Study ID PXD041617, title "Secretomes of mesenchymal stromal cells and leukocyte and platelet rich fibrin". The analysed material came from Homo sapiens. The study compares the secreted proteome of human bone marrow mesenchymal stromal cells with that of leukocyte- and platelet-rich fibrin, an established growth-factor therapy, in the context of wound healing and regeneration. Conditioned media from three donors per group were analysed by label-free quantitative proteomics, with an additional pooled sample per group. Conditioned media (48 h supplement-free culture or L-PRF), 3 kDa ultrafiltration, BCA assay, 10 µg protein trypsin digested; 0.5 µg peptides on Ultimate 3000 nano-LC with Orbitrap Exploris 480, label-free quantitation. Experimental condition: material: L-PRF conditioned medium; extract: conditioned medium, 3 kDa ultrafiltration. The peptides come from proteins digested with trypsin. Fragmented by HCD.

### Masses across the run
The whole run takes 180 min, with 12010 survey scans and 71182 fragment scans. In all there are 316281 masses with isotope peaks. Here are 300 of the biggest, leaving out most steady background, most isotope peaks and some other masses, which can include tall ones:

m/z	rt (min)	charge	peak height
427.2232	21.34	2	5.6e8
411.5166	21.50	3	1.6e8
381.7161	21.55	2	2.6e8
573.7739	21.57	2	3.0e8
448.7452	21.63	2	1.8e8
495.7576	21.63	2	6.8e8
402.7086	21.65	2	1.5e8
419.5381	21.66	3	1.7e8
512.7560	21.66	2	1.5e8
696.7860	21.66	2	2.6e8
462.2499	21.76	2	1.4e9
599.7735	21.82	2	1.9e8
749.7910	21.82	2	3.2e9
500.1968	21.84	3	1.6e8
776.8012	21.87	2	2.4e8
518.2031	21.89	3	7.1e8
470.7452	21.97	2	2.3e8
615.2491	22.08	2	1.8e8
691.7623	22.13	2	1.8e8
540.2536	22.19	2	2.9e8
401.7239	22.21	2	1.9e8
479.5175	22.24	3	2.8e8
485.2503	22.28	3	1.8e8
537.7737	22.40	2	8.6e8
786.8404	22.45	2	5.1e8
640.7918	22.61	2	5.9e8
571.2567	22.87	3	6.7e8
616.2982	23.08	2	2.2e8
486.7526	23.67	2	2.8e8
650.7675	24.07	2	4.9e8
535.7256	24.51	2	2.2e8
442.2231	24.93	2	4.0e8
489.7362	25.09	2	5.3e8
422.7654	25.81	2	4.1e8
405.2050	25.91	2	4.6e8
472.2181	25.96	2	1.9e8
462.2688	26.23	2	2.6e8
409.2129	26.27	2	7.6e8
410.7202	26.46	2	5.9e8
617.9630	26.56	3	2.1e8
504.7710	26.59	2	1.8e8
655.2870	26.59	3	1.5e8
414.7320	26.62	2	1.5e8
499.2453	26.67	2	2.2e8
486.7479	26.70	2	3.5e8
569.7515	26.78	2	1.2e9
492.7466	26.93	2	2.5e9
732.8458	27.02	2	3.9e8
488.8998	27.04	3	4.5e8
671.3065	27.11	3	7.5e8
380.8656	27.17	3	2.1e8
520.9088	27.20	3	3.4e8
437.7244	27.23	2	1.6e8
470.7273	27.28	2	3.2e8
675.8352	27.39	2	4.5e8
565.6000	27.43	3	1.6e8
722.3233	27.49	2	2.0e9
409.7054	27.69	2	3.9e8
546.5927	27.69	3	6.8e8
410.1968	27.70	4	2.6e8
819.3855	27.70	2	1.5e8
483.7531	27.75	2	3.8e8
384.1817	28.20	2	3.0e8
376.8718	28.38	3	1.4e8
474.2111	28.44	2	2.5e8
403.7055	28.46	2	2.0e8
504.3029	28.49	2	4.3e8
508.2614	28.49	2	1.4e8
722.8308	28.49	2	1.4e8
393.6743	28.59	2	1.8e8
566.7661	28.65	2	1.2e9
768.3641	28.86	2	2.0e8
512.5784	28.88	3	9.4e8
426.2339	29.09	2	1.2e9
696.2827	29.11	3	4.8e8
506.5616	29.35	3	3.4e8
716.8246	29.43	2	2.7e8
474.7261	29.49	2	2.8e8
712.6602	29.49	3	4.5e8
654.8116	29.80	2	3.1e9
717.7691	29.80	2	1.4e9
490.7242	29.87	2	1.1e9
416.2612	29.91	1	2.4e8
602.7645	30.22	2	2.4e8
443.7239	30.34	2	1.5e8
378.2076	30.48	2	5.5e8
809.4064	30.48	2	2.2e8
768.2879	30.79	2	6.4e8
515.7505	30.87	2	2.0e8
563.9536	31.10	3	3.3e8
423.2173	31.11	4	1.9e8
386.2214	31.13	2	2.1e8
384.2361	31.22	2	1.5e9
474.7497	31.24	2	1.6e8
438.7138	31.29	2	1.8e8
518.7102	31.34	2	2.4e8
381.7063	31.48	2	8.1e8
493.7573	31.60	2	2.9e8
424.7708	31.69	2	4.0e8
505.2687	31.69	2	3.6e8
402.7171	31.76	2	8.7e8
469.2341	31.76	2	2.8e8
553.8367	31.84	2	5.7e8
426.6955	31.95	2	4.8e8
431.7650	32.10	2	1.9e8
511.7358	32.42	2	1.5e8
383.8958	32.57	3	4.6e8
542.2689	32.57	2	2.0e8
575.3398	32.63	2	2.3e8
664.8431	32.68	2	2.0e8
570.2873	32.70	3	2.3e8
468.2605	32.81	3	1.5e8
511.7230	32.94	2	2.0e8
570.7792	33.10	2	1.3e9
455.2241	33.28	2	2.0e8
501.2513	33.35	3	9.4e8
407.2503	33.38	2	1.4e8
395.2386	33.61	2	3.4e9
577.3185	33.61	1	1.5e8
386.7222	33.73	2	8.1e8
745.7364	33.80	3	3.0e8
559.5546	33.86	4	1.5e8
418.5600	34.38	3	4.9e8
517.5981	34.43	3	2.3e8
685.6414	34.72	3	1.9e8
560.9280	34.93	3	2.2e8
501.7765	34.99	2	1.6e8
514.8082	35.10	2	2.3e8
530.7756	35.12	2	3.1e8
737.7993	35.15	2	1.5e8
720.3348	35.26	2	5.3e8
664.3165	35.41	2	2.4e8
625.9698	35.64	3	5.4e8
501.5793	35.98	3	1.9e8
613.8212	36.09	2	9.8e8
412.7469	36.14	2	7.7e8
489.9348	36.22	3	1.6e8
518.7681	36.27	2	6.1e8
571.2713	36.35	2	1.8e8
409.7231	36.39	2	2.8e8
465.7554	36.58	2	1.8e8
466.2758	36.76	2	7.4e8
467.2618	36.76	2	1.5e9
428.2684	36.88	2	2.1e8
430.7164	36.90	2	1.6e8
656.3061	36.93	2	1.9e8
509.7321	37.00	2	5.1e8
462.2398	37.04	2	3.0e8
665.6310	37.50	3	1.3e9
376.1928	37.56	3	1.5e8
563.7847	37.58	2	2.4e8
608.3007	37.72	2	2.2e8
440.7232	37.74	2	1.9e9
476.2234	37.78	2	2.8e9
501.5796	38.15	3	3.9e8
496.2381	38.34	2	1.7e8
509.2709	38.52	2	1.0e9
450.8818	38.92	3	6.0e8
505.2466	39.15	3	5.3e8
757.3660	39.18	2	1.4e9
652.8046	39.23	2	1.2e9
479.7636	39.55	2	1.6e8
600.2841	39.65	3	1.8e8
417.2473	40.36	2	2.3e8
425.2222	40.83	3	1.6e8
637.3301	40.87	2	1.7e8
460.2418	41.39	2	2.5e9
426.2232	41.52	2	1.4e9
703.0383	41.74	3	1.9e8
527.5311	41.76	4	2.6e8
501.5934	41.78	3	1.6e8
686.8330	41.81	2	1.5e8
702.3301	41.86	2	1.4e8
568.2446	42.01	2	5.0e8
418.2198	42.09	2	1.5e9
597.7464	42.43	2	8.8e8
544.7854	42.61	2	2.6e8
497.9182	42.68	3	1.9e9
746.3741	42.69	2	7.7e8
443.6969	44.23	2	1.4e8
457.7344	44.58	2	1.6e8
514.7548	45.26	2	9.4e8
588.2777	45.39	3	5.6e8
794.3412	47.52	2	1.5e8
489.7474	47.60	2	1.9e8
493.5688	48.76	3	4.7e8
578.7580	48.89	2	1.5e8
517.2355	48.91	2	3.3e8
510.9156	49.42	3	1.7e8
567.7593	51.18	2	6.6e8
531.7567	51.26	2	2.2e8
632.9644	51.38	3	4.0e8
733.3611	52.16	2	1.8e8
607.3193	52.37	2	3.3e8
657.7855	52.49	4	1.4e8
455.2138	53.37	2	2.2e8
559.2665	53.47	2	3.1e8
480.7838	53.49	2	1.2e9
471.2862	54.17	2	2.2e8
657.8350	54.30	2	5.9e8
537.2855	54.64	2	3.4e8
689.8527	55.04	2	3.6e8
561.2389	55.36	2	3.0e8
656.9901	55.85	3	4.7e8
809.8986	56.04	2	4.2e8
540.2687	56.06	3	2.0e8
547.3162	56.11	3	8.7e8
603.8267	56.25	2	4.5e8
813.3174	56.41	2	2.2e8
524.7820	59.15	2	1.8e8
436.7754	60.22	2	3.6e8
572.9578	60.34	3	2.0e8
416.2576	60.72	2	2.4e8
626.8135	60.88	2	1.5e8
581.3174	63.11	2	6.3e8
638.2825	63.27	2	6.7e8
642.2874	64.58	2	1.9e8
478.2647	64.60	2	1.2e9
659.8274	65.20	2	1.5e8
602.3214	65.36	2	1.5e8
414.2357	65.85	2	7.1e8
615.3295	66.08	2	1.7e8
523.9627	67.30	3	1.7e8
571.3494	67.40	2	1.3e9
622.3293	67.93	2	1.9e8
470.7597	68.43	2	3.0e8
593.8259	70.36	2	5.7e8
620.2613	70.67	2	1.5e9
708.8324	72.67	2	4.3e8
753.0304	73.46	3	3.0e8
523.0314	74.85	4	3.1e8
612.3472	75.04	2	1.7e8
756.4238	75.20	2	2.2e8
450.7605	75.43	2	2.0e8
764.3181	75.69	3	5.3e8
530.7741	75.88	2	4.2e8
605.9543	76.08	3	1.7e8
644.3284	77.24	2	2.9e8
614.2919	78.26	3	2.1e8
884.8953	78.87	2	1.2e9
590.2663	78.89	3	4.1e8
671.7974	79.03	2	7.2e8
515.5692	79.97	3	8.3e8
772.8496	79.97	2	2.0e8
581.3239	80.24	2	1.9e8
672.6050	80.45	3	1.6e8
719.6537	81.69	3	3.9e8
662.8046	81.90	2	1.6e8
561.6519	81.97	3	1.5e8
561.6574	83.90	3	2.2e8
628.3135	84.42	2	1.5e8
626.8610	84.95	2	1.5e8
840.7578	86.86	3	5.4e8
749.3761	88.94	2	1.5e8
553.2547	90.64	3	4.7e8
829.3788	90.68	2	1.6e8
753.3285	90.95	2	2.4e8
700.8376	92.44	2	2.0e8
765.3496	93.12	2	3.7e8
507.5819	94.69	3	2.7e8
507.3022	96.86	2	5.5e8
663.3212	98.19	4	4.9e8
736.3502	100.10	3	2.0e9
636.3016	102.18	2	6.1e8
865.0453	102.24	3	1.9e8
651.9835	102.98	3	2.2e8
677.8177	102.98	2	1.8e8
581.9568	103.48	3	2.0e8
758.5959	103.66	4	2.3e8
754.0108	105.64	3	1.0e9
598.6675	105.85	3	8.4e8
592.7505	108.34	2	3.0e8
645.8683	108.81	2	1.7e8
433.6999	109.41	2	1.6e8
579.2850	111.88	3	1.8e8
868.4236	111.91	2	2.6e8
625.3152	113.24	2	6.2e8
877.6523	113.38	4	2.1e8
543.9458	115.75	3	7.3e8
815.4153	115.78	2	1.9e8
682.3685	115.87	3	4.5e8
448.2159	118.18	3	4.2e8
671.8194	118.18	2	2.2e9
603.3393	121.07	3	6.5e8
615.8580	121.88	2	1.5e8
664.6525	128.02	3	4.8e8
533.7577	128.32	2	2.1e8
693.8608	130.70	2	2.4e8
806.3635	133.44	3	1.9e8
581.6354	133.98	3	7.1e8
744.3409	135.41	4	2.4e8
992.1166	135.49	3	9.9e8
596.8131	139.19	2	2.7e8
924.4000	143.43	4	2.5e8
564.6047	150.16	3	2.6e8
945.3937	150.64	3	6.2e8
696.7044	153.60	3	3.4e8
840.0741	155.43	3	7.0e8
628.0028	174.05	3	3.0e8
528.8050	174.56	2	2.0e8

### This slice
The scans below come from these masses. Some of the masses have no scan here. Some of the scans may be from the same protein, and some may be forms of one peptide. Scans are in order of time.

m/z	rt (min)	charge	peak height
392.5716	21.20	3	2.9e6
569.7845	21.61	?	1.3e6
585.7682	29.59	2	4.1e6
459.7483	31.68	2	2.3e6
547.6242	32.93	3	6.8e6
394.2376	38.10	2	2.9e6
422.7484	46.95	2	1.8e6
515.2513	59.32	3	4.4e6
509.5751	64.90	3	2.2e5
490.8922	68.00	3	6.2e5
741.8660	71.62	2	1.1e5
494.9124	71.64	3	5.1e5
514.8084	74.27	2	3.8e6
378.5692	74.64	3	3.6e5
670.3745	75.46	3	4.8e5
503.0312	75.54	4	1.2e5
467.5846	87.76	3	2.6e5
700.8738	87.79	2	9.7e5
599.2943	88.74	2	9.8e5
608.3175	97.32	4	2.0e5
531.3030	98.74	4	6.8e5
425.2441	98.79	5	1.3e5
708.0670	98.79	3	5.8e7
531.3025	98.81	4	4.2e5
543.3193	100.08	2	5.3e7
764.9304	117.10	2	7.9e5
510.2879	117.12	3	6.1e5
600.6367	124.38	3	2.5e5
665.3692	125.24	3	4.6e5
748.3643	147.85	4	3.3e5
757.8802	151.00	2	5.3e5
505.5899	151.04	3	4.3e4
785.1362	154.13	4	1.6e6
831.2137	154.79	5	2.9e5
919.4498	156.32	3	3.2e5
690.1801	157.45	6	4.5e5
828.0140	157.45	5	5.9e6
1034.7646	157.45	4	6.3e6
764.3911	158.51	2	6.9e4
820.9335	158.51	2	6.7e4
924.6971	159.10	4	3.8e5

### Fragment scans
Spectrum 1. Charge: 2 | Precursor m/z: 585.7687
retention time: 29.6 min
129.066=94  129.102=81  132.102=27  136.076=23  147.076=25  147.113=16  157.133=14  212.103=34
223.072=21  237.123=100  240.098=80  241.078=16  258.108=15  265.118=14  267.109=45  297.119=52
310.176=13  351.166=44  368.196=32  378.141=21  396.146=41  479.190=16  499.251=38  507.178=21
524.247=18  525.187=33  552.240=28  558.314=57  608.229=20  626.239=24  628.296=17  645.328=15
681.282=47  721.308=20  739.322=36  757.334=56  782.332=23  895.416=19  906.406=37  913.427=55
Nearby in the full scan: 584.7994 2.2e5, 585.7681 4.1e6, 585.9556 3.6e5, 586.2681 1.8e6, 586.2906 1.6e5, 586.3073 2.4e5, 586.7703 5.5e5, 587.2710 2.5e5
Labelled peaks:
132.10,y1
240.10,b2-H2O
258.11,b2
297.12,b3-H2O
499.25,y4
628.30,y5
739.32,y6-H2O
757.33,y6
895.42,y8-H2O
913.43,y8
Best hit: EQGVEEHETL (99%)

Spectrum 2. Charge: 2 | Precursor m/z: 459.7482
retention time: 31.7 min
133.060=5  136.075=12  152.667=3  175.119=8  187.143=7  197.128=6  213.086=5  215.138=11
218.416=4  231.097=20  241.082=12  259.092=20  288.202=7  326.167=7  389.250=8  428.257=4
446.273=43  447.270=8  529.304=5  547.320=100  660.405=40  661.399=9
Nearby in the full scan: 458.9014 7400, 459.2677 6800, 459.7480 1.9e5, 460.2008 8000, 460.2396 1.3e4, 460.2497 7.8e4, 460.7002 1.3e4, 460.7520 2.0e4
Labelled peaks:
175.12,y1
187.14,internal IT-CO
197.13,internal IT-H2O
215.14,internal IT
231.10,a2
241.08,b2-H2O
259.09,b2
288.20,y2
389.25,y3
428.26,y4-H2O
446.27,y4
529.30,y5-H2O
547.32,y5
660.41,y6
Best hit: EEITGTLR (99%)

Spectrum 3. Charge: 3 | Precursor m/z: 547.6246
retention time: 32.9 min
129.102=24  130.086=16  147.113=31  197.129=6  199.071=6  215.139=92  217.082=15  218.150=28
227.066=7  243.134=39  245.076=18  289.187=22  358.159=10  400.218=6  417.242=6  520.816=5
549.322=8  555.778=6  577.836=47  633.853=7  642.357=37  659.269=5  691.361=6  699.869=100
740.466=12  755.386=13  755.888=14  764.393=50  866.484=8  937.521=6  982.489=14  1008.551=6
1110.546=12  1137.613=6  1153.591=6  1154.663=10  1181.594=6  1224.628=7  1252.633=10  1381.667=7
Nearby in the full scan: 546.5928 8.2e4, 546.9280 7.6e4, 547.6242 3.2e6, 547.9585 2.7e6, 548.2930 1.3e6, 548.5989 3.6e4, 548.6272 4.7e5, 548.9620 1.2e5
Labelled peaks:
129.10,y1-H2O
130.09,y1-NH3
147.11,y1
215.14,a2
217.08,internal ED-CO
218.15,y2
227.07,internal ED-H2O
243.13,b2
245.08,internal ED
289.19,y3
358.16,b3
400.22,y4-NH3
417.24,y4
520.82,y10++
549.32,y11++
577.84,y12++
642.36,y13++
691.36,y14-NH3++
699.87,y14++
740.47,y7
755.39,y15-H2O++
755.89,y15-H2O++ iso1
764.39,y15++
1154.66,y12
1224.63,b12
Best hit: LEDEGGSGRPLLQAAK (99%)

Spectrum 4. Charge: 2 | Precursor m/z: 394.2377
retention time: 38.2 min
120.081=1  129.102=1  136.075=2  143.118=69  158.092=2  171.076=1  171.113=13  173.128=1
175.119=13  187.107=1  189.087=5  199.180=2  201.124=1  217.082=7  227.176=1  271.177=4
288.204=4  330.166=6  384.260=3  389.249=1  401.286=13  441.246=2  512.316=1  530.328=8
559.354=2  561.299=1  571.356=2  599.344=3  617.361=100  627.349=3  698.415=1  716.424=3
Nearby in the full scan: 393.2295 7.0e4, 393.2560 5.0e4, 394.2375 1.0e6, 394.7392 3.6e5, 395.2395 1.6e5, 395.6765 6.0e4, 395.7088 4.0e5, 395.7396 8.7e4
Labelled peaks:
143.12,a2
158.09,y1-NH3
171.11,b2
175.12,y1
187.11,internal VS
189.09,internal SE-CO
199.18,internal LL-CO
217.08,internal SE
227.18,internal LL
271.18,y2-NH3
288.20,y2
330.17,internal SEL
384.26,y3-NH3
401.29,y3
512.32,y4-H2O
530.33,y4
617.36,y5
698.42,y6-H2O
716.42,y6
Best hit: AVSELLR (99%)

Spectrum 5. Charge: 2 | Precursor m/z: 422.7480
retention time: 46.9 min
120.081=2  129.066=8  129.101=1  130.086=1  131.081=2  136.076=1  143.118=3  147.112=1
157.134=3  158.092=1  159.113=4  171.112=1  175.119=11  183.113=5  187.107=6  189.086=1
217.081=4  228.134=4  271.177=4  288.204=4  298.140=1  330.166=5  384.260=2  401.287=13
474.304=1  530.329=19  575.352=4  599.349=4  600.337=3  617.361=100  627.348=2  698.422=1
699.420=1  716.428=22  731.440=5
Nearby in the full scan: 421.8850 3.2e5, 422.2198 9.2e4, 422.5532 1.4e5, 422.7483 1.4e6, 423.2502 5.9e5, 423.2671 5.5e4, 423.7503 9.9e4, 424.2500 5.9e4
Compared with scan 4, the neutral mass is about 57.02 Da heavier. Shared peaks include scan 4's y1, y2, y3, y4, y5 and y6. Moved by the same mass: scan 4's b2 to 228.13 (b3 here).
Labelled peaks:
129.07,b2
143.12,internal AV-CO
158.09,y1-NH3
159.11,internal VS-CO
171.11,internal AV
175.12,y1
187.11,internal VS
189.09,internal SE-CO
217.08,internal SE
228.13,b3
271.18,y2-NH3
288.20,y2
330.17,internal SEL
384.26,y3-NH3
401.29,y3
530.33,y4
599.35,y5-H2O
600.34,y5-NH3
617.36,y5
698.42,y6-H2O
716.43,y6
Best hit: GAVSELLR (99%)

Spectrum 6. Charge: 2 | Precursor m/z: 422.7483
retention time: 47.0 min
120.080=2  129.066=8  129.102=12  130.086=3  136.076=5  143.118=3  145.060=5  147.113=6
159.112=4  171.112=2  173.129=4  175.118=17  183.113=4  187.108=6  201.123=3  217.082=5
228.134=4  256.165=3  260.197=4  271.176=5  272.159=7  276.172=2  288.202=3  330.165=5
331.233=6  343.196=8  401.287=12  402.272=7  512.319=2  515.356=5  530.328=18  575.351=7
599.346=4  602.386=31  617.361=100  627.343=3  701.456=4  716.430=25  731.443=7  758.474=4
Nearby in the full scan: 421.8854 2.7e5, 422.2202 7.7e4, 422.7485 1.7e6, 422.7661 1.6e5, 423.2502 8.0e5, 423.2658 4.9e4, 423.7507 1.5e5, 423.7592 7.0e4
The same precursor as scan 5 and at about the same time. Recurring here: that scan's b2, b3, y1, y2, y3, y4, y5 and y6.
Labelled peaks:
129.07,b2
143.12,internal AV-CO
159.11,internal VS-CO
171.11,internal AV
175.12,y1
187.11,internal VS
217.08,internal SE
228.13,b3
271.18,y2-NH3
288.20,y2
330.17,internal SEL
401.29,y3
512.32,y4-H2O
530.33,y4
599.35,y5-H2O
617.36,y5
716.43,y6
Best hit: GAVSELLR (99%)

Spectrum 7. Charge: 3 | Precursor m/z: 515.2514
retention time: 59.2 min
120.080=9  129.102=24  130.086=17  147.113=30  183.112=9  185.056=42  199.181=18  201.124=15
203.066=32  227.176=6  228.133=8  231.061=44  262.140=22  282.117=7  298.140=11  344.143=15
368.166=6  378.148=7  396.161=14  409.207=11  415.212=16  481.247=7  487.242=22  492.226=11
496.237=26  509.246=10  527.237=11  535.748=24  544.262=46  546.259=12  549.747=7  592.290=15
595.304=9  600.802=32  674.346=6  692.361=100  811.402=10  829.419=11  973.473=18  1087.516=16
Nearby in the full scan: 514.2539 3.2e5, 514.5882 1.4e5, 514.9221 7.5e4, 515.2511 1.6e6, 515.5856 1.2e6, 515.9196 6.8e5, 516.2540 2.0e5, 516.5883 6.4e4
Labelled peaks:
120.08,immonium F
129.10,y1-H2O
130.09,y1-NH3
147.11,y1
199.18,internal IL-CO
203.07,a2
227.18,internal IL
228.13,internal LN
231.06,b2
262.14,y2
282.12,internal GSH
344.14,b3
396.16,internal NGSH
409.21,y3
415.21,y7++
487.24,y9++
496.24,y4
509.25,prec-H2O+++
535.75,y10-NH3++
544.26,y10++
546.26,internal PVSFD
592.29,y11-NH3++
595.30,y5
600.80,y11++
674.35,y6-H2O
692.36,y6
811.40,y7-H2O
829.42,y7
973.47,y9
1087.52,y10
Best hit: DDILNGSHPVSFDK (99%)

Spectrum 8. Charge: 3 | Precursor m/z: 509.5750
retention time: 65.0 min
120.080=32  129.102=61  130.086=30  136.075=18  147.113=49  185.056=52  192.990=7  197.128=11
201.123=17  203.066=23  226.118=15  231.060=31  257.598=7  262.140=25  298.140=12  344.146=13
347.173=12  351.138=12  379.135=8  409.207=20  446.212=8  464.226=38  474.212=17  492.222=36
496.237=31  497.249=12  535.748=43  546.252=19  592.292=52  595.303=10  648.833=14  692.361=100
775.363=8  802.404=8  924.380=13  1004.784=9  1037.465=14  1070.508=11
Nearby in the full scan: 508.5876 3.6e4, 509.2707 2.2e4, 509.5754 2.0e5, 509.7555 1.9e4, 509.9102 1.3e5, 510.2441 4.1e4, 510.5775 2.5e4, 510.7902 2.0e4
Relative to scan 7, the neutral mass is about 17.03 Da lighter. Shared peaks include scan 7's b2, b3, y1, y2, y3, y4, y5 and y6. Shifted by that mass, divided by the ion's charge: that scan's y10++ to 535.75, y11++ to 592.29.
Labelled peaks:
120.08,immonium F
129.10,y1-H2O
130.09,y1-NH3
147.11,y1
197.13,internal PV
203.07,a2
231.06,b2
262.14,y2
344.15,b3
379.14,internal N[Ammonia-loss]GSH
409.21,y3
496.24,y4
535.75,y10++
546.25,internal PVSFD
592.29,y11++
595.30,y5
648.83,y12++
692.36,y6
Best hit: DDILN[Ammonia-loss]GSHPVSFDK (70%)

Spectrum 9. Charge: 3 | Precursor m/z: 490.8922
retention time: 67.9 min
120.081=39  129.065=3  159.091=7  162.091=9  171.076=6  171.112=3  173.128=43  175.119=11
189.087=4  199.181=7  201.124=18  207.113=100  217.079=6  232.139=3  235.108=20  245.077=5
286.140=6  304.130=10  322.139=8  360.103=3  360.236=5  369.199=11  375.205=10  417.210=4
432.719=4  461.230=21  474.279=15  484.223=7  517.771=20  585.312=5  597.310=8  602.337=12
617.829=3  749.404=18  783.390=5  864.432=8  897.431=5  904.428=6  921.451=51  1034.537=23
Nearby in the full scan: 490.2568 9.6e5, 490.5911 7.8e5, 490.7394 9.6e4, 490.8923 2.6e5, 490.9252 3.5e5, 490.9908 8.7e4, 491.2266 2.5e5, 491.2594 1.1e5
Labelled peaks:
159.09,immonium W
175.12,y1
189.09,a2
217.08,b2
232.14,y2
369.20,y3
484.22,y4
597.31,y5
783.39,y6
897.43,y7
Best hit: TDDELNWLDHGR (90%)

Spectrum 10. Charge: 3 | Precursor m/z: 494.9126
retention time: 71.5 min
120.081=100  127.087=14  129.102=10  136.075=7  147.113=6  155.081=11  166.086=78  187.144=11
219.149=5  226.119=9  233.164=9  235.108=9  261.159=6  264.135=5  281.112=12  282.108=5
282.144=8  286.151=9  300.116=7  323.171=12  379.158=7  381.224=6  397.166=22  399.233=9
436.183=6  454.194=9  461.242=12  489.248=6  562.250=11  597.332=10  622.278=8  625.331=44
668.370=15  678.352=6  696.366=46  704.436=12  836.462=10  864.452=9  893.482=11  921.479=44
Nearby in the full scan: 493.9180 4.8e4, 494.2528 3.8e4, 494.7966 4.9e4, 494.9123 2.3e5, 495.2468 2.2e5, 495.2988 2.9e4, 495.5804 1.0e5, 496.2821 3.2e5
Labelled peaks:
120.08,immonium F
127.09,internal GP-CO
155.08,internal GP
166.09,y1
226.12,internal PAG
264.14,internal PPS-H2O
281.11,y2
282.11,internal PSD-H2O
282.14,internal PPS
286.15,b2
300.12,internal PSD
323.17,internal PAGP
381.22,b3-H2O
399.23,b3
461.24,b9++
562.25,y5
597.33,a5
625.33,b5
668.37,a6
678.35,b6-H2O
696.37,b6
836.46,a8
864.45,b8
893.48,a9
921.48,b9
Best hit: ERIPEAPAGPPSDF (99%)

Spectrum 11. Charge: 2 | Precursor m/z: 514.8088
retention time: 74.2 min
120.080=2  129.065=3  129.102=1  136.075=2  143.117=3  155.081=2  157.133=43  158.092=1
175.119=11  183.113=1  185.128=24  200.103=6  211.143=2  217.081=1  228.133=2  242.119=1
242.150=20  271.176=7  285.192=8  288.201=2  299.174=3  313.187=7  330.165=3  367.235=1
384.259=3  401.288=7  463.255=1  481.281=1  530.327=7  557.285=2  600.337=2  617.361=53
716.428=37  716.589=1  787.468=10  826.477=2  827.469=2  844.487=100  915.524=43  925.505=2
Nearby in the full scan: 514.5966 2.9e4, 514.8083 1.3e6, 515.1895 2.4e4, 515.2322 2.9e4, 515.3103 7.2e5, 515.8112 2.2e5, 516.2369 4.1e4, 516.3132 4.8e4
Against scan 6, the neutral mass is about 184.12 Da heavier. Shared peaks include that scan's y1, y2, y3, y4, y5 and y6. Moved by the same mass: that scan's b2 to 313.19 (b4 here).
Labelled peaks:
129.07,internal AG
157.13,a2
158.09,y1-NH3
175.12,y1
185.13,b2
200.10,internal AGA
217.08,internal SE
228.13,internal GAV
242.15,b3
271.18,y2-NH3
285.19,a4
288.20,y2
313.19,b4
330.17,internal SEL
384.26,y3-NH3
401.29,y3
481.28,b6-H2O
530.33,y4
600.34,y5-NH3
617.36,y5
716.43,y6
787.47,y7
826.48,y8-H2O
827.47,y8-NH3
844.49,y8
915.52,y9
Best hit: LAGAVSELLR (99%)

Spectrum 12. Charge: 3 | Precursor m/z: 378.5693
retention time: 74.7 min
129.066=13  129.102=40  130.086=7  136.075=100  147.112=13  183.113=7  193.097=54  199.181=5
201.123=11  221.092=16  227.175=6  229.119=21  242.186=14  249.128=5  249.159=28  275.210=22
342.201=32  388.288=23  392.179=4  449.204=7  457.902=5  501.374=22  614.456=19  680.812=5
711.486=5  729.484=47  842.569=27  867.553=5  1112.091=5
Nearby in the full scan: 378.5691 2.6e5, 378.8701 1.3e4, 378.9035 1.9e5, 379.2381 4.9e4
Labelled peaks:
129.07,b2
129.10,y1-H2O
130.09,y1-NH3
136.08,immonium Y
147.11,y1
193.10,internal GY-CO
199.18,internal II-CO
201.12,internal ID-CO
221.09,internal GY
227.18,internal II
229.12,internal ID
242.19,internal LK
275.21,y2
342.20,internal IDI
388.29,y3
392.18,internal YID
449.20,internal GYID
501.37,y4
614.46,y5
729.48,y6
842.57,y7
Best hit: AGYIDIILKK (99%)

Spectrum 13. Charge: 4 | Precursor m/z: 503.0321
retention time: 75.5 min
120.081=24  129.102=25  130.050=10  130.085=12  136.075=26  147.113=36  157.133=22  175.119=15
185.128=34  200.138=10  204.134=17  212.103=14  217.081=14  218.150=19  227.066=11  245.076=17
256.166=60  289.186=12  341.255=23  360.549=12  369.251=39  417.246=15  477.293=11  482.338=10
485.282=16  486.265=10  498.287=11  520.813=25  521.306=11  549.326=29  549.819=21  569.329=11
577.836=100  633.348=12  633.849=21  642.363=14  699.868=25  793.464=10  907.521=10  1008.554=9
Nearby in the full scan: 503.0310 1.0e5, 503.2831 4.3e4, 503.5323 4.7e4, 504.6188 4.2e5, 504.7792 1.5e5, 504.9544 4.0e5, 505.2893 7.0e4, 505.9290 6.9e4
Relative to scan 3, this peptide measures about 368.25 Da heavier. Shared peaks include that scan's y2, y3, y4, y10++, y11++, y12++, y13++ and y14++.
Labelled peaks:
129.10,y1-H2O
130.09,y1-NH3
147.11,y1
157.13,a2
185.13,b2
200.14,y2-H2O
217.08,internal ED-CO
218.15,y2
227.07,internal ED-H2O
245.08,internal ED
256.17,b3
289.19,y3
341.26,a4
369.25,b4
417.25,y4
477.29,y9++
482.34,b5
520.81,y10++
549.33,y11++
569.33,y12-NH3++
577.84,y12++
633.35,y13-H2O++
633.85,y13-NH3++
642.36,y13++
699.87,y14++
Best hit: LAALLEDEGGSGRPLLQAAK (99%)

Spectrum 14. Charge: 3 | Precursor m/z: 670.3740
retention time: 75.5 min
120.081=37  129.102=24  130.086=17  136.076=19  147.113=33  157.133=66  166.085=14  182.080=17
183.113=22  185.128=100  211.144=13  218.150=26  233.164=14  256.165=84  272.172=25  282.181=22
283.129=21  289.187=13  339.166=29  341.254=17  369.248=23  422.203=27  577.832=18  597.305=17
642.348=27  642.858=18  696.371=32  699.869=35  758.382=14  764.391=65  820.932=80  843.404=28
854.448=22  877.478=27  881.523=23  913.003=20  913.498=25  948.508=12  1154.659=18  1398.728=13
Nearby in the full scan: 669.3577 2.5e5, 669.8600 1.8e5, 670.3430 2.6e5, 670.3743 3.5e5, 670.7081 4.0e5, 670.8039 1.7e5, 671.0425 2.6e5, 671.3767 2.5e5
The same neutral mass as scan 13, in a different charge state and at about the same time. Shared peaks include that scan's b3, b4, y1, y2, y3, y12++, y13++ and y14++.
Labelled peaks:
129.10,y1-H2O
130.09,y1-NH3
147.11,y1
157.13,a2
185.13,b2
211.14,internal PL
218.15,y2
256.17,b3
289.19,y3
341.25,a4
369.25,b4
577.83,y12++
642.35,y13++
699.87,y14++
764.39,y15++
820.93,y16++
877.48,y17++
913.00,y18++
913.50,y18++ iso1
948.51,y19++
1154.66,y12
1398.73,y14
Best hit: LAALLEDEGGSGRPLLQAAK (99%)

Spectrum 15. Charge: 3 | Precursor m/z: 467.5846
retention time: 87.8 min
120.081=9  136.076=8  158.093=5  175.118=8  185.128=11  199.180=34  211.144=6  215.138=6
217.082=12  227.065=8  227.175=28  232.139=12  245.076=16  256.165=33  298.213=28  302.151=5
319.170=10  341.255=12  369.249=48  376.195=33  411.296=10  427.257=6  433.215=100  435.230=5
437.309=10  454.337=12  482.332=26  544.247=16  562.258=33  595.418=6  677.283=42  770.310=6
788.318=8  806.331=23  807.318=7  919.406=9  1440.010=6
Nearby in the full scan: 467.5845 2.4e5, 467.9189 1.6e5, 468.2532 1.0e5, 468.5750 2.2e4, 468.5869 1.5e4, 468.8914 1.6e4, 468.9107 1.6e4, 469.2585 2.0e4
Labelled peaks:
158.09,y1-NH3
175.12,y1
185.13,internal LA
199.18,a2
217.08,internal ED-CO
227.07,internal ED-H2O
227.18,b2
232.14,y2
245.08,internal ED
256.17,internal LAA
298.21,b3
302.15,y3-NH3
319.17,y3
341.26,a4
369.25,b4
376.20,y4
427.26,internal ALLE
433.22,y5
454.34,a5
482.33,b5
544.25,y6-H2O
562.26,y6
595.42,b6
677.28,y7
788.32,y8-H2O
806.33,y8
919.41,y9
Best hit: LLAALLEDEGGSGR (99%)

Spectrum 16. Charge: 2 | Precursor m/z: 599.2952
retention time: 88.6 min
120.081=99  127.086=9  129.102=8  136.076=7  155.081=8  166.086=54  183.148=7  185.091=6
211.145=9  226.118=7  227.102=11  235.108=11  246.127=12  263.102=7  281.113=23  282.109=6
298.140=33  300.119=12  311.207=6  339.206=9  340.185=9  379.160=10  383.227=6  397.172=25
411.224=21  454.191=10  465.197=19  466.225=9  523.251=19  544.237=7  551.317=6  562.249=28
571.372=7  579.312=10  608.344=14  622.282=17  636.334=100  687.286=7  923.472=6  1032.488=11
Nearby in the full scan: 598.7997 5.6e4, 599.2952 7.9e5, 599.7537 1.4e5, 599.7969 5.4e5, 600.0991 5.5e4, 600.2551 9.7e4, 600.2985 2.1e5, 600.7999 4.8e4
Compared with scan 10, this peptide measures about 285.14 Da lighter. Recurring here: that scan's y1, y2 and y5. Moved by the same mass: that scan's b5 to 340.19 (b3 here), b6 to 411.22 (b4 here), b8 to 579.31 (b6 here), b9 to 636.33 (b7 here).
Labelled peaks:
120.08,immonium F
127.09,internal GP-CO
155.08,internal GP
166.09,y1
183.15,a2
185.09,internal PS
211.15,b2
226.12,internal PAG
227.10,internal PE
263.10,y2-H2O
281.11,y2
282.11,internal PSD-H2O
298.14,internal PEA
300.12,internal PSD
340.19,b3
383.23,a4
397.17,internal PPSD
411.22,b4
465.20,y4
466.23,internal PEAPA
523.25,internal PEAPAG
544.24,y5-H2O
551.32,a6
562.25,y5
579.31,b6
636.33,b7
1032.49,b11
Best hit: IPEAPAGPPSDF (99%)

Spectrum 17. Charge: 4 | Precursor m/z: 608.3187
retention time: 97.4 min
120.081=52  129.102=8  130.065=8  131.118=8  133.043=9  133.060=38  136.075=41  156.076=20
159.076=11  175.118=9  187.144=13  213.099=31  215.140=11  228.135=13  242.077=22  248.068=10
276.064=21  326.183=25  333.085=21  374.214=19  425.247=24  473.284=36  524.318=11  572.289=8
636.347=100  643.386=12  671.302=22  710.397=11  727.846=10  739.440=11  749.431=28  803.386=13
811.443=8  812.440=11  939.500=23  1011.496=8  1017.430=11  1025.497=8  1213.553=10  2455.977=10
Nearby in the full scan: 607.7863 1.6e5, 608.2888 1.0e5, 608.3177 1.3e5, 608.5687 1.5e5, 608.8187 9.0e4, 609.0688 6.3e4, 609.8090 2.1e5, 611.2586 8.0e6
Labelled peaks:
136.08,immonium Y
175.12,y1
374.21,y3
473.28,y4
636.35,y5
671.30,b12++
727.85,b13++
749.43,y6
1017.43,b9
1213.55,b11
Best hit: SDQNVDSRDPVQLNLLYVQAR (90%)

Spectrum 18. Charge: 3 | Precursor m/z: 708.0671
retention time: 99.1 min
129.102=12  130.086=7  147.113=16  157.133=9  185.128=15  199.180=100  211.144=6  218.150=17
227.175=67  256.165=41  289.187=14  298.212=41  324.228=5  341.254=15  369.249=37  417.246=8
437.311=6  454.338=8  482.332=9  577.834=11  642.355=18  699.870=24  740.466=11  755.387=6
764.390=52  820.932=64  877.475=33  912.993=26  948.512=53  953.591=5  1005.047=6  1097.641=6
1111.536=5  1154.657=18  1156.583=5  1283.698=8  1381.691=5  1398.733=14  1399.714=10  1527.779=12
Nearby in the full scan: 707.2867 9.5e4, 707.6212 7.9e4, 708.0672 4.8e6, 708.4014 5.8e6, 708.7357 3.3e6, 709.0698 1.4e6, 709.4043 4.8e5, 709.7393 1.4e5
Compared with scan 14, this peptide measures about 113.08 Da heavier. Recurring here: that scan's y13++, y14, y14++, y15++, y16++, y17++, y18++ and y19++. Shifted by that mass: scan 14's b2 to 298.21 (b3 here), b3 to 369.25 (b4 here), b4 to 482.33 (b5 here).
Labelled peaks:
129.10,y1-H2O
130.09,y1-NH3
147.11,y1
157.13,internal LA-CO
185.13,internal LA
199.18,a2
211.14,internal PL
218.15,y2
227.18,b2
256.17,internal LAA
289.19,y3
298.21,b3
324.23,internal PLL
341.25,a4
369.25,b4
417.25,y4
454.34,a5
482.33,b5
577.83,y12++
642.36,y13++
699.87,y14++
740.47,y7
755.39,y15-H2O++
764.39,y15++
820.93,y16++
877.48,y17++
912.99,y18++
948.51,y19++
953.59,y9
1005.05,y20++
1097.64,y11
1154.66,y12
1283.70,y13
1398.73,y14
1527.78,y15
Best hit: LLAALLEDEGGSGRPLLQAAK (99%)

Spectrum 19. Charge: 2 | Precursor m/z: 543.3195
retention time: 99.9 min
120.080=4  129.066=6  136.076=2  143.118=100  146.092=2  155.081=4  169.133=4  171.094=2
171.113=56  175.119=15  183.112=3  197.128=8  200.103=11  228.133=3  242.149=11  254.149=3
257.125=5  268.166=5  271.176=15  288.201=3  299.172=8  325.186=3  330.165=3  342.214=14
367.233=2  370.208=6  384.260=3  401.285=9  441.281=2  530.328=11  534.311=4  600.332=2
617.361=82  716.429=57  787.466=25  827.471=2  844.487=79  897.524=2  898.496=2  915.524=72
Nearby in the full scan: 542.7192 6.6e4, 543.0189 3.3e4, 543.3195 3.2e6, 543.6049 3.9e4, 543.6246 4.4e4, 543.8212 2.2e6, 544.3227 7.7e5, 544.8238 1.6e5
Against scan 11, the neutral mass is about 57.02 Da heavier. The peaks in common include that scan's y2, y3, y4, y5, y6, y7, y8 and y9. Moved by the same mass: scan 11's b2 to 242.15 (b3 here), b3 to 299.17 (b4 here), b4 to 370.21 (b5 here).
Labelled peaks:
129.07,internal AG
143.12,a2
171.11,b2
175.12,y1
200.10,internal AGA
228.13,internal GAV
242.15,b3
271.18,y2-NH3
288.20,y2
299.17,b4
330.17,internal SEL
342.21,a5
370.21,b5
384.26,y3-NH3
401.29,y3
530.33,y4
534.31,prec-H2O++
600.33,y5-NH3
617.36,y5
716.43,y6
787.47,y7
844.49,y8
898.50,y9-NH3
915.52,y9
Best hit: GLAGAVSELLR (99%)

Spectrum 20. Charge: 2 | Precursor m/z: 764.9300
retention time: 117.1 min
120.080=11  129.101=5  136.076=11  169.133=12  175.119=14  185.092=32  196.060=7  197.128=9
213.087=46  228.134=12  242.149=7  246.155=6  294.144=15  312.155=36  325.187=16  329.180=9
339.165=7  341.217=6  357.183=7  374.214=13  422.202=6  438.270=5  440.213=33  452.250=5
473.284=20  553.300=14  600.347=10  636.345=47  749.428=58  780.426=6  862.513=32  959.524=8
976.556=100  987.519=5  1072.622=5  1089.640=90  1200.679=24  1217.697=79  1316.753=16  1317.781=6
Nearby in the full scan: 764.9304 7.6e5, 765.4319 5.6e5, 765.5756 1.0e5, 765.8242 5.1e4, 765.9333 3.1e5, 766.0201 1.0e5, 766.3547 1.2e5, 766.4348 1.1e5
Against scan 17, this peptide measures about 901.40 Da lighter. The peaks in common include scan 17's y1, y3, y4, y5 and y6. Moved by the same mass: that scan's b11 to 312.16 (b3 here).
Labelled peaks:
136.08,immonium Y
169.13,internal PV-CO
175.12,y1
185.09,a2
197.13,internal PV
213.09,b2
228.13,internal VQ
242.15,internal QL
246.16,y2
294.14,b3-H2O
312.16,b3
325.19,internal PVQ
341.22,internal VQL
357.18,y3-NH3
374.21,y3
422.20,b4-H2O
438.27,internal PVQL
440.21,b4
473.28,y4
553.30,b5
636.35,y5
749.43,y6
780.43,b7
862.51,y7
959.52,y8-NH3
976.56,y8
1072.62,y9-NH3
1089.64,y9
1200.68,y10-NH3
1217.70,y10
Best hit: DPVQLNLLYVQAR (99%)

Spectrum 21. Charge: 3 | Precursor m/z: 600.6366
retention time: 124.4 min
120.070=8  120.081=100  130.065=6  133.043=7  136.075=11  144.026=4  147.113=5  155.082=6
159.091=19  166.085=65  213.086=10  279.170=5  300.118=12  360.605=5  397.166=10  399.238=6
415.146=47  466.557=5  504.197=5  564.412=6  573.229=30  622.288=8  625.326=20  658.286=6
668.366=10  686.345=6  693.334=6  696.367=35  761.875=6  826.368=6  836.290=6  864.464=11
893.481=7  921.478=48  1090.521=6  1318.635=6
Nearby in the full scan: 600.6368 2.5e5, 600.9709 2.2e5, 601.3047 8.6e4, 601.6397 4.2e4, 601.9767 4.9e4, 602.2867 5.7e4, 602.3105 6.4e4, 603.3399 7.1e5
Against scan 10, this peptide measures about 317.17 Da heavier. Recurring here: that scan's b3, b5, b6, b8, b9 and y1.
Labelled peaks:
120.08,immonium F
155.08,internal GP
166.09,y1
279.17,y2
300.12,internal PSD
399.24,b3
625.33,b5
696.37,b6
864.46,b8
893.48,a9
921.48,b9
Best hit: ERIPEAPAGPPSDFGLF (90%)

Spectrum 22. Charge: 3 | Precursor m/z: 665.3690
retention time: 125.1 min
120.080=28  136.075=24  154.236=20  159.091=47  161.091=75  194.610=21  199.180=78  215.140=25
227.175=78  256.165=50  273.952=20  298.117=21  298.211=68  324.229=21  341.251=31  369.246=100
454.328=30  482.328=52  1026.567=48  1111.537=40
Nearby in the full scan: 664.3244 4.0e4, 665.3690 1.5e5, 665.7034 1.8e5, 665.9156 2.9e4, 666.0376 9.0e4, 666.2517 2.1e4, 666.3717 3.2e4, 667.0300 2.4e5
Against scan 18, the neutral mass is about 128.09 Da lighter. The peaks in common include that scan's b2, b3, b4 and b5. Moved by the same mass: that scan's y3 to 161.09 (y2 here), y12 to 1026.57 (y11 here).
Labelled peaks:
161.09,y2
199.18,a2
227.18,b2
256.17,internal LAA
298.21,b3
324.23,internal PLL
341.25,a4
369.25,b4
482.33,b5
1026.57,y11
Best hit: LLAALLEDEGGSGRPLLQAA (90%)

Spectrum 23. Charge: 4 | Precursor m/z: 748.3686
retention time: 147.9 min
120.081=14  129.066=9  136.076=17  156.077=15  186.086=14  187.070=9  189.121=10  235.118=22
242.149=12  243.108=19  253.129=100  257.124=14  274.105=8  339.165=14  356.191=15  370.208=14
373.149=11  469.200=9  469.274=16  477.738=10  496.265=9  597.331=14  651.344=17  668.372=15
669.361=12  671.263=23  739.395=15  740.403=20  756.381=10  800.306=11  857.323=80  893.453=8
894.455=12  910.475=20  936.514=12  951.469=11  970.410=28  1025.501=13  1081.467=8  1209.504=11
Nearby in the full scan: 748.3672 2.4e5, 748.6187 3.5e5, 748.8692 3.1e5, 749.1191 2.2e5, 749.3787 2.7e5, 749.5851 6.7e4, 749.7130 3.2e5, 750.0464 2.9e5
Labelled peaks:
129.07,internal AG
156.08,y1
186.09,internal GQ
187.07,internal GE
235.12,y2-H2O
242.15,internal LQ
243.11,b2
253.13,y2
257.12,internal QQ
274.11,internal SGE
339.17,b3-NH3
356.19,b3
370.21,internal LQQ
469.20,y4
469.27,b4
597.33,b5
651.34,b6-NH3
668.37,b6
671.26,y6
800.31,y7
857.32,y8
893.45,b9-NH3
910.48,b9
970.41,y9
1209.50,y11-NH3
Best hit: QNLLQAAGNVGQASGELLQQIGESDTDPH (90%)

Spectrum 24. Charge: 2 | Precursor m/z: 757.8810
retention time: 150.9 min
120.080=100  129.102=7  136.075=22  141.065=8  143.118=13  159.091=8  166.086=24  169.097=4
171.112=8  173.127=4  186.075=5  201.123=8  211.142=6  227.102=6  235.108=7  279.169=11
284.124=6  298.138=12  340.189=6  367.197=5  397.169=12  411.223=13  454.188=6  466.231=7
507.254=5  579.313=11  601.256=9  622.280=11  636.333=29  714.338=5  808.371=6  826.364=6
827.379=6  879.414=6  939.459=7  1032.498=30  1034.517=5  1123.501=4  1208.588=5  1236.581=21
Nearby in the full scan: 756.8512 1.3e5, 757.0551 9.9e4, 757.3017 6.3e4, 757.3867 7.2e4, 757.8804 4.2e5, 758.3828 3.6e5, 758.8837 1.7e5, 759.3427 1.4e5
Relative to scan 21, the neutral mass is about 285.14 Da lighter. Recurring here: scan 21's y1 and y2. Shifted by that mass: that scan's b5 to 340.19 (b3 here), b6 to 411.22 (b4 here), b8 to 579.31 (b6 here), b9 to 636.33 (b7 here).
Labelled peaks:
120.08,immonium F
143.12,internal GL-CO
166.09,y1
169.10,internal AP
171.11,internal GL
211.14,b2
227.10,internal PE
279.17,y2
298.14,internal PEA
340.19,b3
397.17,internal PPSD
411.22,b4
466.23,internal PEAPA
507.25,internal PAGPPS
579.31,b6
601.26,internal PPSDFG
636.33,b7
879.41,y8
1032.50,b11
1208.59,a13
1236.58,b13
Best hit: IPEAPAGPPSDFGLF (99%)

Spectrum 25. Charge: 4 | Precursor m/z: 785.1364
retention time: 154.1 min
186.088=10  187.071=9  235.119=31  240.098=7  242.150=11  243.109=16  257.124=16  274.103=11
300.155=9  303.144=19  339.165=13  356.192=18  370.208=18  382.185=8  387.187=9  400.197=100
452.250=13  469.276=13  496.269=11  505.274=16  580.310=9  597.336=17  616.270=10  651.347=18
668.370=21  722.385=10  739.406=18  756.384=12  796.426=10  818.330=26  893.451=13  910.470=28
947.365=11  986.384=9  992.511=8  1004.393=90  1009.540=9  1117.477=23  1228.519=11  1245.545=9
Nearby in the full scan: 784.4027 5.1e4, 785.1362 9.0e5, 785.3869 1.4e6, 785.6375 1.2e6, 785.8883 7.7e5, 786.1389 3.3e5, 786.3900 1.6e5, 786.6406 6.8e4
Relative to scan 23, the neutral mass is about 147.07 Da heavier. The peaks in common include that scan's b2, b3, b4, b5, b6 and b9. Shifted by that mass: that scan's y1 to 303.14 (y2 here), y2 to 400.20 (y3 here), y4 to 616.27 (y5 here), y6 to 818.33 (y7 here), y7 to 947.37 (y8 here).
Labelled peaks:
186.09,internal GQ
187.07,internal GE
235.12,internal PH
242.15,internal LQ
243.11,b2
257.12,internal QQ
274.10,internal SGE
300.16,internal GEL
303.14,y2
339.17,b3-NH3
356.19,b3
370.21,internal LQQ
382.19,y3-H2O
387.19,internal SGEL
400.20,y3
452.25,b4-NH3
469.28,b4
580.31,b5-NH3
597.34,b5
616.27,y5
651.35,b6-NH3
668.37,b6
722.39,b7-NH3
739.41,b7
796.43,b8
818.33,y7
893.45,b9-NH3
910.47,b9
947.37,y8
986.38,y9-H2O
992.51,b10-NH3
1004.39,y9
1009.54,b10
1117.48,y10
1228.52,y11-NH3
1245.55,y11
Best hit: QNLLQAAGNVGQASGELLQQIGESDTDPHF (99%)

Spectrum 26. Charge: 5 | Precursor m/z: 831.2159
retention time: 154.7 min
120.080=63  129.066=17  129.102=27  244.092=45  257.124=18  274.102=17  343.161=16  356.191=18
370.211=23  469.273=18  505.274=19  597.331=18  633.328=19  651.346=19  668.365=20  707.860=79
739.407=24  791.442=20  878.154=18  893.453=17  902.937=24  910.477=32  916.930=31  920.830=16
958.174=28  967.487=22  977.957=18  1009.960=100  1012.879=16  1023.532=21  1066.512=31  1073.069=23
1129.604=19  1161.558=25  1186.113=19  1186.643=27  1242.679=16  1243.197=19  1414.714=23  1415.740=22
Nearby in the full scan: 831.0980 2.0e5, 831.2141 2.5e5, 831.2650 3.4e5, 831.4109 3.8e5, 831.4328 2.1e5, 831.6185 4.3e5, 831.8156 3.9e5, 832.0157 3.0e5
Relative to scan 25, this peptide measures about 1014.53 Da heavier. Shared peaks include scan 25's b3, b4, b5, b6, b7 and b9. Shifted by that mass: that scan's y3 to 1414.71 (y12 here).
Labelled peaks:
120.08,immonium F
129.07,internal AG
129.10,y1-H2O
244.09,internal QD
257.12,internal QQ
274.10,internal SGE
356.19,b3
370.21,internal LQQ
469.27,b4
597.33,b5
651.35,b6-NH3
668.37,b6
707.86,y12++
739.41,b7
893.45,b9-NH3
910.48,b9
916.93,y16++
977.96,y18-CH4SO++
1009.96,y18++
1066.51,y19++
1414.71,y12
Best hit: QNLLQAAGNVGQASGELLQQIGESDTDPHFQDALM[Oxidation]QLAK (90%)

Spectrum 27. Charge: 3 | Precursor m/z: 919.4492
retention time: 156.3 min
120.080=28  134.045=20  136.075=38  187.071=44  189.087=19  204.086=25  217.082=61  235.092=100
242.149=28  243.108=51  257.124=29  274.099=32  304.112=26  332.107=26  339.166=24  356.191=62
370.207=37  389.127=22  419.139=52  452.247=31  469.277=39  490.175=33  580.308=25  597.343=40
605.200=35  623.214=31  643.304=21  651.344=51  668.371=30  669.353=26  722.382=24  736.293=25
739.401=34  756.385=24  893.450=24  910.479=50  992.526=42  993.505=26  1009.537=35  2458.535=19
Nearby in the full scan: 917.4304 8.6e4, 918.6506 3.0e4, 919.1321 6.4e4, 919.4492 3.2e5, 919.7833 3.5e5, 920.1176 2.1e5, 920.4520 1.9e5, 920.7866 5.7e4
Relative to scan 23, the neutral mass is about 234.12 Da lighter. The peaks in common include that scan's b2, b3, b4, b5, b6 and b9. Shifted by that mass: that scan's y8 to 623.21 (y6 here), y9 to 736.29 (y7 here).
Labelled peaks:
134.05,y1
187.07,internal GE
217.08,y2-H2O
235.09,y2
242.15,internal LQ
243.11,b2
257.12,internal QQ
304.11,internal SDT
332.11,y3-H2O
339.17,b3-NH3
356.19,b3
370.21,internal LQQ
389.13,internal GESD
419.14,y4-H2O
452.25,b4-NH3
469.28,b4
580.31,b5-NH3
597.34,b5
605.20,y6-H2O
623.21,y6
651.34,b6-NH3
668.37,b6
722.38,b7-NH3
736.29,y7
739.40,b7
893.45,b9-NH3
910.48,b9
992.53,b10-NH3
1009.54,b10
Best hit: QNLLQAAGNVGQASGELLQQIGESDTD (90%)

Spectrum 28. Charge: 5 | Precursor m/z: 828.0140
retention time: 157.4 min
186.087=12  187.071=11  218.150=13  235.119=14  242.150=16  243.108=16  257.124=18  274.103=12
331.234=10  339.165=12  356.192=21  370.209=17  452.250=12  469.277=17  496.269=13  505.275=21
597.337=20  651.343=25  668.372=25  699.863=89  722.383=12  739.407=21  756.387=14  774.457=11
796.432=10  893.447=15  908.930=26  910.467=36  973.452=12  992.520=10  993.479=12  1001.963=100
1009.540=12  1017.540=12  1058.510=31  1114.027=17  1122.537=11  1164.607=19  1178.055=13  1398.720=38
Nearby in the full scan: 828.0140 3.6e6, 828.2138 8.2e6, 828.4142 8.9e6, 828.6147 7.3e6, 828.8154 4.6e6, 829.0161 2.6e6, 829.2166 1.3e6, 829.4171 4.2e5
Compared with scan 26, this peptide measures about 16.01 Da lighter. Recurring here: that scan's b3, b4, b5, b6, b7 and b9. Shifted by that mass, divided by the ion's charge: that scan's y12 to 1398.72, y12++ to 699.86, y16++ to 908.93, y18++ to 1001.96, y19++ to 1058.51.
Labelled peaks:
186.09,internal GQ
187.07,internal GE
218.15,y2
235.12,internal PH
242.15,internal LQ
243.11,b2
257.12,internal QQ
274.10,internal SGE
331.23,y3
339.17,b3-NH3
356.19,b3
370.21,internal LQQ
452.25,b4-NH3
469.28,b4
597.34,b5
651.34,y11++
668.37,b6
699.86,y12++
722.38,b7-NH3
739.41,b7
774.46,y7
796.43,b8
893.45,b9-NH3
908.93,y16++
910.47,b9
973.45,y17++
992.52,b10-NH3
1001.96,y18++
1009.54,b10
1017.54,y9
1058.51,y19++
1114.03,y20-NH3++
1122.54,y20++
1164.61,y10
1178.06,y21-NH3++
1398.72,y12
Best hit: QNLLQAAGNVGQASGELLQQIGESDTDPHFQDALMQLAK (99%)

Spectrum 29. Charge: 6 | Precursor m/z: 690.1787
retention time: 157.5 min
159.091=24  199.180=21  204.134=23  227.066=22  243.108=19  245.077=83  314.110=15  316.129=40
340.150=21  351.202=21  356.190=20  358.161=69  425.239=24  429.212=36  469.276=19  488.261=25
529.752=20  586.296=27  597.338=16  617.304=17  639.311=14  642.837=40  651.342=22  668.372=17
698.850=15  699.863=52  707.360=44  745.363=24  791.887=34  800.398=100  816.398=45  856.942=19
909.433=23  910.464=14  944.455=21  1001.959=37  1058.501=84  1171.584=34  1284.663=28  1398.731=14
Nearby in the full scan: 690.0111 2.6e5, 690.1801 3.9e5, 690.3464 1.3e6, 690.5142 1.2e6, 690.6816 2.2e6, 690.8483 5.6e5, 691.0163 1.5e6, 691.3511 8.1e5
Same neutral mass as scan 28, at another charge and at about the same time. Recurring here: that scan's b5, b6, b9, y11++, y12, y12++, y18++ and y19++.
Labelled peaks:
243.11,b2
356.19,b3
469.28,b4
597.34,b5
651.34,y11++
668.37,b6
699.86,y12++
910.46,b9
1001.96,y18++
1058.50,y19++
1398.73,y12
Best hit: QNLLQAAGNVGQASGELLQQIGESDTDPHFQDALMQLAK (90%)
Likely co-fragmented peptide: EDLIWELLNQAQEHFGK, 3+, precursor 690.68. Ions: y2 204.13, b2 245.08, y3 351.20, b3 358.16, y4 488.26, y5 617.30, y6 745.36, y7 816.40, y8 944.46, y10 1171.58, y11 1284.66

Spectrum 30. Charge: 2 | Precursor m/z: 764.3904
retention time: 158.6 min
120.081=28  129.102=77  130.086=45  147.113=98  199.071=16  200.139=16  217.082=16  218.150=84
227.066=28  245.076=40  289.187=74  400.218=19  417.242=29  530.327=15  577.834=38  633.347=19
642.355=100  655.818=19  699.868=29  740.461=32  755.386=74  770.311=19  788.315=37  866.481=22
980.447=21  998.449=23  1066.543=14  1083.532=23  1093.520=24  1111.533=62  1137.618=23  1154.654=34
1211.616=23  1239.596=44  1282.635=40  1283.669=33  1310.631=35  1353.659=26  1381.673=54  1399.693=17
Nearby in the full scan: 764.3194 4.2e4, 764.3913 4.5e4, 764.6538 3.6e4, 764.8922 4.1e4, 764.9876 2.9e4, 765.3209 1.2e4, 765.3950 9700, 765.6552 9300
Against scan 3, this peptide measures about 113.09 Da lighter. Shared peaks include scan 3's y2, y3, y4, y7, y12, y12++, y13++ and y14++. Moved by the same mass: scan 3's b3 to 245.08 (b2 here), b12 to 1111.53 (b11 here).
Labelled peaks:
129.10,y1-H2O
130.09,y1-NH3
147.11,y1
200.14,y2-H2O
217.08,a2
218.15,y2
227.07,b2-H2O
245.08,b2
289.19,y3
400.22,y4-NH3
417.24,y4
530.33,y5
577.83,y12++
633.35,y13-H2O++
642.36,y13++
655.82,b13++
699.87,y14++
740.46,y7
755.39,prec-H2O++
770.31,b8-H2O
788.32,b8
980.45,b10-H2O
998.45,b10
1083.53,a11
1093.52,b11-H2O
1111.53,b11
1154.65,y12
1239.60,b12
1282.64,a13
1310.63,b13
1381.67,b14
Best hit: EDEGGSGRPLLQAAK (99%)

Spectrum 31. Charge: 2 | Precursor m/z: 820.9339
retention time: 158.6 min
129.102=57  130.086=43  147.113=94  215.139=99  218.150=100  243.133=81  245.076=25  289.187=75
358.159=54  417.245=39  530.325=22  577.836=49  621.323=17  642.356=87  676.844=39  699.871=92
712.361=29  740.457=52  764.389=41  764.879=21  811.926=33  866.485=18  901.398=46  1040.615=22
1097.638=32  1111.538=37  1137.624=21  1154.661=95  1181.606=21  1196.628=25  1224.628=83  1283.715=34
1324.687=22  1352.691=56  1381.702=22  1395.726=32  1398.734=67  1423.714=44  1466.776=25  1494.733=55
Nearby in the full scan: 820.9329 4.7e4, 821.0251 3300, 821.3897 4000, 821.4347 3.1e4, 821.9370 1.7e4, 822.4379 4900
Same neutral mass as scan 3, in a different charge state, but 126 min later. The peaks in common include scan 3's y3, y4, y7, y12, y12++, y13++, y14++ and y15++.
Labelled peaks:
129.10,y1-H2O
130.09,y1-NH3
147.11,y1
215.14,a2
218.15,y2
243.13,b2
245.08,internal ED
289.19,y3
358.16,b3
417.25,y4
530.33,y5
577.84,y12++
642.36,y13++
676.84,b13++
699.87,y14++
712.36,b14++
740.46,y7
764.39,y15++
811.93,prec-H2O++
901.40,b9
1040.62,y10
1097.64,y11
1111.54,b11
1137.62,y12-NH3
1154.66,y12
1196.63,a12
1224.63,b12
1283.72,y13
1324.69,a13
1352.69,b13
1381.70,y14-NH3
1395.73,a14
1398.73,y14
1423.71,b14
Best hit: LEDEGGSGRPLLQAAK (99%)

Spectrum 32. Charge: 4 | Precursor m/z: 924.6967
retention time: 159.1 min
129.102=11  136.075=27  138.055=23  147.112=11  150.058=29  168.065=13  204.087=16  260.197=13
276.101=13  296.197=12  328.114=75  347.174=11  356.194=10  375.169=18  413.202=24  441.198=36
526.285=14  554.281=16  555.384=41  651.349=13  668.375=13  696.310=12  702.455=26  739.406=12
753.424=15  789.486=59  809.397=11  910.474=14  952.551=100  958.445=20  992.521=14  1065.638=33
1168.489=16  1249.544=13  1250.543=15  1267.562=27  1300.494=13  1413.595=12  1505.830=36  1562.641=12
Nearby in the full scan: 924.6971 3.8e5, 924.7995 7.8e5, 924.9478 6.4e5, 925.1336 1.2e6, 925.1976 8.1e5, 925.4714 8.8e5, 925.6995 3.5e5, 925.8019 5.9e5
Relative to scan 29, the neutral mass is about 440.27 Da lighter. Recurring here: scan 29's b3, b6 and b9. Moved by the same mass: scan 29's y12 to 958.45 (y8 here).
Labelled peaks:
150.06,y1
356.19,b3
651.35,b6-NH3
668.38,b6
739.41,b7
910.47,b9
958.45,y8
992.52,b10-NH3
1562.64,y14
Best hit: QNLLQAAGNVGQASGELLQQIGESDTDPHFQDALM (60%)

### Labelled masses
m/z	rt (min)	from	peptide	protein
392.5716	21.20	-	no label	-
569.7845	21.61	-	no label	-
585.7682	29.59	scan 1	EQGVEEHETL	TLN1
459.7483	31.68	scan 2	EEITGTLR	TLN1
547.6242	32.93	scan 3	LEDEGGSGRPLLQAAK	TLN1
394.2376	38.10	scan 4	AVSELLR	TLN1
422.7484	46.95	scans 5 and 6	GAVSELLR	TLN1
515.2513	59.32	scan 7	DDILNGSHPVSFDK	TLN1
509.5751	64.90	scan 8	DDILN[Ammonia-loss]GSHPVSFDK (uncertain)	TLN1, if the peptide is right
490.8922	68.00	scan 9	TDDELNWLDHGR	TLN1
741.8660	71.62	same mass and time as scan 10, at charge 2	ERIPEAPAGPPSDF	TLN1
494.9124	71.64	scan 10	ERIPEAPAGPPSDF	TLN1
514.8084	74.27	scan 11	LAGAVSELLR	TLN1
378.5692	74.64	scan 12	AGYIDIILKK	TLN1 (or a close relative)
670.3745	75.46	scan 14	LAALLEDEGGSGRPLLQAAK	TLN1
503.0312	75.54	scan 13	LAALLEDEGGSGRPLLQAAK	TLN1
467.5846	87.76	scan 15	LLAALLEDEGGSGR	TLN1
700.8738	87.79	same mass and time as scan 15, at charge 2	LLAALLEDEGGSGR	TLN1
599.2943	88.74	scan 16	IPEAPAGPPSDF	TLN1
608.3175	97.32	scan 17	SDQNVDSRDPVQLNLLYVQAR	TLN1 (or a close relative)
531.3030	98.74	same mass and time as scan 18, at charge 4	LLAALLEDEGGSGRPLLQAAK	TLN1
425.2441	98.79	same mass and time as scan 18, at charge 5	LLAALLEDEGGSGRPLLQAAK	TLN1
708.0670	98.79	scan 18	LLAALLEDEGGSGRPLLQAAK	TLN1
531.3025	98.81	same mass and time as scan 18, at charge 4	LLAALLEDEGGSGRPLLQAAK	TLN1
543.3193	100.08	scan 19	GLAGAVSELLR	TLN1
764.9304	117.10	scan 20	DPVQLNLLYVQAR	TLN1 (or a close relative)
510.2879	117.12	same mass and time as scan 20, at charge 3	DPVQLNLLYVQAR	TLN1 (or a close relative)
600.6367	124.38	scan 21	ERIPEAPAGPPSDFGLF	TLN1
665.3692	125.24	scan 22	LLAALLEDEGGSGRPLLQAA	TLN1
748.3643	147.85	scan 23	QNLLQAAGNVGQASGELLQQIGESDTDPH	TLN1
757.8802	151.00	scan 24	IPEAPAGPPSDFGLF	TLN1
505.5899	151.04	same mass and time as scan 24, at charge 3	IPEAPAGPPSDFGLF	TLN1
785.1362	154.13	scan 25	QNLLQAAGNVGQASGELLQQIGESDTDPHF	TLN1
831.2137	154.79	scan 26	QNLLQAAGNVGQASGELLQQIGESDTDPHFQDALM[Oxidation]QLAK	TLN1
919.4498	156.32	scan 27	QNLLQAAGNVGQASGELLQQIGESDTD	TLN1
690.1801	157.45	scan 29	QNLLQAAGNVGQASGELLQQIGESDTDPHFQDALMQLAK	TLN1
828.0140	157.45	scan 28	QNLLQAAGNVGQASGELLQQIGESDTDPHFQDALMQLAK	TLN1
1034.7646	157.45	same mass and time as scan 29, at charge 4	QNLLQAAGNVGQASGELLQQIGESDTDPHFQDALMQLAK	TLN1
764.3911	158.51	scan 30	EDEGGSGRPLLQAAK	TLN1
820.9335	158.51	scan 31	LEDEGGSGRPLLQAAK	TLN1
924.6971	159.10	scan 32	QNLLQAAGNVGQASGELLQQIGESDTDPHFQDALM (uncertain)	TLN1, if the peptide is right

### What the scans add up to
- Scans 1, 2, 3, 4, 5, 6, 7, 9, 10, 11, 12, 13, 14, 15, 16, 17, 18, 19, 20, 21, 22, 23, 24, 25, 26, 27, 28, 29, 30 and 31: 25 peptides of Talin-1 (TLN1, Q9Y490). These scans cover residues 34-50, 139-146, 167-178, 182-191, 200-234, 393-402, 593-624 and 635-673 of its 2541 residues. 3 of the peptides could also come from a close relative. Scans 8 and 32 may belong here too.